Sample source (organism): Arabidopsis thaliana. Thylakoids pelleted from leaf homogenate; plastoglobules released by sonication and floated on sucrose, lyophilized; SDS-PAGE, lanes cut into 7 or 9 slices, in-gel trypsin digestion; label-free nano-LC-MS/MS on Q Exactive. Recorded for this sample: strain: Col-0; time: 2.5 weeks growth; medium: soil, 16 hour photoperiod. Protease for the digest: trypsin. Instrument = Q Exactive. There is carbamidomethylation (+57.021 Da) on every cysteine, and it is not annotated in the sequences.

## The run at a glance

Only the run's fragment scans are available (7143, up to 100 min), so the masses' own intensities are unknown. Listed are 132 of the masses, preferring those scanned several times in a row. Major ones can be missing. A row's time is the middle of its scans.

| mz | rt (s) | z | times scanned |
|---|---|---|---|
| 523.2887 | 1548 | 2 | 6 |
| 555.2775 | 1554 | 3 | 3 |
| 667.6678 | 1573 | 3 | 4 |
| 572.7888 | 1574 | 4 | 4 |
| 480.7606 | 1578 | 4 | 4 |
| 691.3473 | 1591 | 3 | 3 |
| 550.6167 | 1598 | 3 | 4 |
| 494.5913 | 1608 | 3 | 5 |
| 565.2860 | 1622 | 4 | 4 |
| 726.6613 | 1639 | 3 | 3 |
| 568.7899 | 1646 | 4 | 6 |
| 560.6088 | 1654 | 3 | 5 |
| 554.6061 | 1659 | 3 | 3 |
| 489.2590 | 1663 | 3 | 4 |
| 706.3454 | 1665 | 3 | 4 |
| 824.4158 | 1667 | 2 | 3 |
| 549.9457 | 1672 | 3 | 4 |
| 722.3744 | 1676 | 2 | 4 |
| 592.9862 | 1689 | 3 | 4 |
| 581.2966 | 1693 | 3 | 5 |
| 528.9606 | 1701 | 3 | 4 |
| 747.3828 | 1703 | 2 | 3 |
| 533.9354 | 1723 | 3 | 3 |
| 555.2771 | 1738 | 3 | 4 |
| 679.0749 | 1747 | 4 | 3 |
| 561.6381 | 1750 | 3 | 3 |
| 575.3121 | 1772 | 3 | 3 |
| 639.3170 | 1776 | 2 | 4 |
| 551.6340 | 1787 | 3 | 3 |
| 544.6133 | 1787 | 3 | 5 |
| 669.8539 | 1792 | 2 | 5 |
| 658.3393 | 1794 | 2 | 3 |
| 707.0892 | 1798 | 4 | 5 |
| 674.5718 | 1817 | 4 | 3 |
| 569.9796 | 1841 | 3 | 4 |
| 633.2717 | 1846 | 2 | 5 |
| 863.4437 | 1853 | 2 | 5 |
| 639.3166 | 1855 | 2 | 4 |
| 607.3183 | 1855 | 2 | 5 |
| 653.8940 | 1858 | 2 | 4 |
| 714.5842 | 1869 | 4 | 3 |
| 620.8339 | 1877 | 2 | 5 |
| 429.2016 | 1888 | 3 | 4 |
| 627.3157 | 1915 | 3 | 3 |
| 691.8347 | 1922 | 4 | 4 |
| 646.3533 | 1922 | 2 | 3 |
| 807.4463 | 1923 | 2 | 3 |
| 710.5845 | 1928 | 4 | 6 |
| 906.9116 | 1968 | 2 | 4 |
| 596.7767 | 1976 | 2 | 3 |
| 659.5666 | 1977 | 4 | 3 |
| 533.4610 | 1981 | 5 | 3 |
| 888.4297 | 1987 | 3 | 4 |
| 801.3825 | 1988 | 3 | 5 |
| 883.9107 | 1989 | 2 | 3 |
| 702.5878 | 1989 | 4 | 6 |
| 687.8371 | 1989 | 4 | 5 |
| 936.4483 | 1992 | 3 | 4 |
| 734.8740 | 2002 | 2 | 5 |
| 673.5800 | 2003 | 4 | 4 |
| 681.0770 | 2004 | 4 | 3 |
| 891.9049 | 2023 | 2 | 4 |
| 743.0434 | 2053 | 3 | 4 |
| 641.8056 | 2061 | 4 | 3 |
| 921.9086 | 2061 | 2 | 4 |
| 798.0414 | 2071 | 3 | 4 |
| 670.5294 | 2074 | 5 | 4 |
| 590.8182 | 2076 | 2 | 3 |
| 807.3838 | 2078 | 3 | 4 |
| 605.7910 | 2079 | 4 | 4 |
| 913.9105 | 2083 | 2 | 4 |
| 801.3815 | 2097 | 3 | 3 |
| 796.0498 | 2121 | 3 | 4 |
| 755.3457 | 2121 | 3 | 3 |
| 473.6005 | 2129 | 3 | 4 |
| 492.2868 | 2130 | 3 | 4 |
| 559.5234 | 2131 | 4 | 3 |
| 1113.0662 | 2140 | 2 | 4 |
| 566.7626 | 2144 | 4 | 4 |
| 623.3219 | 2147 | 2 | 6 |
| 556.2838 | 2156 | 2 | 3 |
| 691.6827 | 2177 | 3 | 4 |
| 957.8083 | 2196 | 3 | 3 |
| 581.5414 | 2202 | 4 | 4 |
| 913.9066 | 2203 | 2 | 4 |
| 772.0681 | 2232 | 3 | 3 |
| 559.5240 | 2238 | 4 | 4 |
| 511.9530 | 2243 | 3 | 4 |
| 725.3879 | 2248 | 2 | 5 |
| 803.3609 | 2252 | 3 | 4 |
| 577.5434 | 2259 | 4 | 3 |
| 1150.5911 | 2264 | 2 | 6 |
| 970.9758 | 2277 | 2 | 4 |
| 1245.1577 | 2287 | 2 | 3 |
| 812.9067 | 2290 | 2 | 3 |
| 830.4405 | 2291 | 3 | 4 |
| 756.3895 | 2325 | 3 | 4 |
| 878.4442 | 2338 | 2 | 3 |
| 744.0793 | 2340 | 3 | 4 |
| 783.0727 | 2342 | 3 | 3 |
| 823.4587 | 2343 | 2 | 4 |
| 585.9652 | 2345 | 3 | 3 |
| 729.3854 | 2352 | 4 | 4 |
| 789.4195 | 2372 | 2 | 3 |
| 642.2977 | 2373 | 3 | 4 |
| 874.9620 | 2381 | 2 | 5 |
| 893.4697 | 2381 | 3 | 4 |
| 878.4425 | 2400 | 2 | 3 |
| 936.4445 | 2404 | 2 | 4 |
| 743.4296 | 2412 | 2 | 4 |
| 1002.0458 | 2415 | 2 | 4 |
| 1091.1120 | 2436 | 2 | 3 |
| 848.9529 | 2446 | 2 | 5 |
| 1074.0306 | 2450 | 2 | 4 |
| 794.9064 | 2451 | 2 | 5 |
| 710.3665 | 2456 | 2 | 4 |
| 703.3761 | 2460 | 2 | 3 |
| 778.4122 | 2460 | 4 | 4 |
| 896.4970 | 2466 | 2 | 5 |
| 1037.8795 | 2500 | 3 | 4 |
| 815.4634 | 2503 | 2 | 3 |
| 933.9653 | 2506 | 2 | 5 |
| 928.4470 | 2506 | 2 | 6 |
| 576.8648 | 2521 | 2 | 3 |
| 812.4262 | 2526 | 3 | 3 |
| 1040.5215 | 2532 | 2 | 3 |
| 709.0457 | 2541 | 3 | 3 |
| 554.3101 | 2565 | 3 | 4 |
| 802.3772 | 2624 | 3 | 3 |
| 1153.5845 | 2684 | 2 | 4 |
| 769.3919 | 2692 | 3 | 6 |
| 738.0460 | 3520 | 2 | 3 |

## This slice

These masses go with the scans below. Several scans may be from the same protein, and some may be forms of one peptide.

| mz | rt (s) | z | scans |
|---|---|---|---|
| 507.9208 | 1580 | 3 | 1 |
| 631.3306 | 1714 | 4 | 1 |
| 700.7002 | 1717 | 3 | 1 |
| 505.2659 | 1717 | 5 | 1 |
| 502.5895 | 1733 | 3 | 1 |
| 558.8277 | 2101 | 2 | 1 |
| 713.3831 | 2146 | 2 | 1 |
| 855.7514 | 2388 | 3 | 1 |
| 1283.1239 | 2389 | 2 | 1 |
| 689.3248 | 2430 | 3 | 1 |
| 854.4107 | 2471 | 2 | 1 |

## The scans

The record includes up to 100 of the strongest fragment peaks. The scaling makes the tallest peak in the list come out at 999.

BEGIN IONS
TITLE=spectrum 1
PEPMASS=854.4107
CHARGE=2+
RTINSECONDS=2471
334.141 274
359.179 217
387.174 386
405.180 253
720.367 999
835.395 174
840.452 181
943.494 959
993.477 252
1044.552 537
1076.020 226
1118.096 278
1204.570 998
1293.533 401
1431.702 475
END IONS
Peak assignments: 1204.570: y9 | 943.494: y7 | 1044.552: y8 | 1431.702: y12 | 334.141: b3 | 405.180: b4
Candidates, best first:
* EFGAVCTPEFFLYK (90%)

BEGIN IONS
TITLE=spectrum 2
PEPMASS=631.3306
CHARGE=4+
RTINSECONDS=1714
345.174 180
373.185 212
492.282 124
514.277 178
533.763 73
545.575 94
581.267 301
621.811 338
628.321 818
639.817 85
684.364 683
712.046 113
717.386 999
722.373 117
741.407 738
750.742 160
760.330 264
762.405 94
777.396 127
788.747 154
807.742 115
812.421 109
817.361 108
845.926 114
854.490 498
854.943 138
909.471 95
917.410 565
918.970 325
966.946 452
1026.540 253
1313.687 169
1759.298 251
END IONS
Peak assignments: 717.386: y19+++ | 628.321: y5 | 741.407: y6 | 684.364: y18+++ | 854.490: y7 | 918.970: y16++ | 514.277: y4 | 1313.687: y12 | 788.747: y21+++ | 777.396: y14-NH3++ | 845.926: y15-NH3++
Candidates, best first:
* TGDVVTIEHKEDGSSLLINHTTR (90%)

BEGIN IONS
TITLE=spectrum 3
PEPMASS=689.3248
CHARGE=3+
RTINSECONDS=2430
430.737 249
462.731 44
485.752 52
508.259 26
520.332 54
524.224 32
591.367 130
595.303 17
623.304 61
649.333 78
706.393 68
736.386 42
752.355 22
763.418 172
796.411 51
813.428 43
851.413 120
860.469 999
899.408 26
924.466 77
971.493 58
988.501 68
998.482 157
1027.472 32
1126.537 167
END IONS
Peak assignments: none made
Candidates, best first: no confident match

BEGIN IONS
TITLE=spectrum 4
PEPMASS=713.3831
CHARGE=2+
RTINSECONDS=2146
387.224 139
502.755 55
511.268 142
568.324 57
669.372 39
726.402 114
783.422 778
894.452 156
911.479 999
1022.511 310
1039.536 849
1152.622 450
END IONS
Peak assignments: 911.479: y8 | 1039.536: y9 | 783.422: y7 | 1152.622: y10 | 1022.511: y9-NH3 | 894.452: y8-NH3 | 511.268: y9-H2O++ | 387.224: b4 | 726.402: y6 | 568.324: y4 | 669.372: y5
Candidates, best first:
* SSVLQQGGTFVFR (99%)

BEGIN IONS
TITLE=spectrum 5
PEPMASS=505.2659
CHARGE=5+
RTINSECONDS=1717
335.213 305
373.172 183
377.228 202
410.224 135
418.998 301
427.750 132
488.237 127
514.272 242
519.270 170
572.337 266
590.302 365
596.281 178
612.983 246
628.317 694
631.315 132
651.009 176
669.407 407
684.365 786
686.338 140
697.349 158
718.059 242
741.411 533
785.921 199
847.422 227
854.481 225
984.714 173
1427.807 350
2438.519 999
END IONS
The same neutral mass as scan 2, at another charge and at about the same time. The peaks in common include that scan's y4, y5, y6, y7 and y18+++.
Peak assignments: 684.365: y18+++ | 628.317: y5 | 741.411: y6 | 612.983: y16+++ | 514.272: y4 | 854.481: y7 | 785.921: y14++ | 373.172: b4 | 427.750: y7++
Candidates, best first:
* TGDVVTIEHKEDGSSLLINHTTR (90%)

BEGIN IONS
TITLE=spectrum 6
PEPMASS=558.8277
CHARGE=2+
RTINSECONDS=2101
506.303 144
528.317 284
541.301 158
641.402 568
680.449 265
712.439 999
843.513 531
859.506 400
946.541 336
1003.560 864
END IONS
Peak assignments: 712.439: y7 | 1003.560: y10 | 641.402: y6 | 859.506: y8 | 946.541: y9 | 528.317: y5
Candidates, best first:
* LGSFALNGLPK (99%)

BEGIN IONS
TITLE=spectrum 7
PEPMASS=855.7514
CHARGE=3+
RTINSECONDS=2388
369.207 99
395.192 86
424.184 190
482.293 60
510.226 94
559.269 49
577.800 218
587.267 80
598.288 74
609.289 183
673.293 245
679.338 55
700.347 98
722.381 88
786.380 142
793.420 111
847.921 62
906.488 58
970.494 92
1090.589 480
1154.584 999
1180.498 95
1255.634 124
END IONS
Peak assignments: 1154.584: y10 | 1090.589: y10-CH4SO | 673.293: y5 | 577.800: y10++ | 424.184: b3 | 609.289: y5-CH4SO | 786.380: y6 | 1255.634: y11 | 700.347: b5 | 1180.498: b11-NH3 | 510.226: y4 | 970.494: y8 | 722.381: y6-CH4SO | 395.192: y3 | 587.267: b4 | 847.921: y16++
Candidates, best first:
* IYM(ox)YLNGPGGDLTPSLAIYDTM(ox)K (90%)

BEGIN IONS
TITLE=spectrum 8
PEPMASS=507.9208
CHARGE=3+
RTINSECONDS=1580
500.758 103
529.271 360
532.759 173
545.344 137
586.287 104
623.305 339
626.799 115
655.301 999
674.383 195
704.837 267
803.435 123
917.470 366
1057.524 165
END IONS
Peak assignments: 655.301: y11++ | 917.470: y7 | 623.305: y11-CH4SO++ | 704.837: y12++ | 674.383: y5 | 532.759: y8++ | 545.344: y4 | 803.435: y6 | 500.758: y8-CH4SO++
Candidates, best first:
* IVGMGM(ox)NEEELKR (70%)
* IVGM(ox)GMNEEELKR (30%)
Localization is not certain.

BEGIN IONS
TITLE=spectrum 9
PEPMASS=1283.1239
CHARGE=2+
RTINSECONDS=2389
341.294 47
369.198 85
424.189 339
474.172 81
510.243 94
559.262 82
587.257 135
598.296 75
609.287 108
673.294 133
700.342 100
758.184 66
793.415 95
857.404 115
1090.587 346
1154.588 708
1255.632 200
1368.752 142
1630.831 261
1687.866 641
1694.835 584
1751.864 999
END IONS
Same neutral mass as scan 7, at another charge and at about the same time. Recurring here: that scan's b3, b4, b5, y5, y10 and y11.
Peak assignments: 1751.864: y17 | 1154.588: y10 | 1687.866: y17-CH4SO | 1694.835: y16 | 1090.587: y10-CH4SO | 424.189: b3 | 1255.632: y11 | 587.257: b4 | 673.294: y5 | 857.404: y7 | 700.342: b5 | 793.415: y7-CH4SO | 559.262: a4 | 474.172: int YM(ox)Y
Candidates, best first:
* IYM(ox)YLNGPGGDLTPSLAIYDTM(ox)K (90%)

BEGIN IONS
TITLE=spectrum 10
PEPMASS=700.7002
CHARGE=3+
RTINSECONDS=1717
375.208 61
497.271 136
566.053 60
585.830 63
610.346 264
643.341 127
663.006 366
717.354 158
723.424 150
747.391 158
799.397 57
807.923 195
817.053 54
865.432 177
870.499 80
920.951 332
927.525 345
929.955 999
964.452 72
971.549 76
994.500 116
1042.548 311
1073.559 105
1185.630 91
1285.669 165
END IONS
Peak assignments: 929.955: y16++ | 663.006: y17+++ | 927.525: y8 | 920.951: y16-H2O++ | 1042.548: y9 | 610.346: y5 | 807.923: y14++ | 865.432: y15++ | 1285.669: y11 | 723.424: y6 | 643.341: y11++ | 870.499: y7 | 585.830: y10++ | 799.397: y14-NH3++
Candidates, best first:
* LKEDSEIDKDGFLINHAR (99%)

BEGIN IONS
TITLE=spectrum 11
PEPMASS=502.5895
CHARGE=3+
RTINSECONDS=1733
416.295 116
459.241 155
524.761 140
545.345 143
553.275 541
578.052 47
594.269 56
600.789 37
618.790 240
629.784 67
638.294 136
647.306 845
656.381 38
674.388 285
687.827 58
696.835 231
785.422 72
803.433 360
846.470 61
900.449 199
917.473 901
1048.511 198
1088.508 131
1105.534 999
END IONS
Peak assignments: 1105.534: y9 | 917.473: y7 | 647.306: y11++ | 553.275: y9++ | 803.433: y6 | 674.388: y5 | 618.790: y10++ | 696.835: y12++ | 900.449: y7-NH3 | 1048.511: y8 | 459.241: y7++ | 545.345: y4 | 524.761: y8++ | 638.294: y11-H2O++ | 1088.508: y9-NH3 | 416.295: y3 | 785.422: y6-H2O | 687.827: y12-H2O++ | 656.381: y5-H2O
Candidates, best first:
* IVGMGMNEEELKR (99%)

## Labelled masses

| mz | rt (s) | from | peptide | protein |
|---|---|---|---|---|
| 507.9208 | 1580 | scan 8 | IVGMGM(ox)NEEELKR (site uncertain) | Methyltransferase type 11 domain-containing protein (A0A178UTX2) |
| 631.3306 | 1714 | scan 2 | TGDVVTIEHKEDGSSLLINHTTR | SSU3 |
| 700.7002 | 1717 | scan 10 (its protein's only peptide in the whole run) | LKEDSEIDKDGFLINHAR | At2g17695 (rests on one peptide) |
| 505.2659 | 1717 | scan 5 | TGDVVTIEHKEDGSSLLINHTTR | SSU3 |
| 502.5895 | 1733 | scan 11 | IVGMGMNEEELKR | Methyltransferase type 11 domain-containing protein (A0A178UTX2) |
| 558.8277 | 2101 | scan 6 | LGSFALNGLPK | SSU3 |
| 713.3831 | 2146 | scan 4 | SSVLQQGGTFVFR | Thioredoxin superfamily protein (Q8L5Y8) |
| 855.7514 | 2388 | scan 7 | IYM(ox)YLNGPGGDLTPSLAIYDTM(ox)K | CLPR2 |
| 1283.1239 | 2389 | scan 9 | IYM(ox)YLNGPGGDLTPSLAIYDTM(ox)K | CLPR2 |
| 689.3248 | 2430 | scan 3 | unassigned | - |
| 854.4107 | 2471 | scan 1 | EFGAVCTPEFFLYK | Thioredoxin domain-containing protein (A0A178WFY6) |

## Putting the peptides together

- Scans 2, 5 and 6: 2 peptides of 3-isopropylmalate dehydratase small subunit 3 (SSU3, Q9LYT7). These scans cover residues 108-118 and 198-220 of its 253 residues.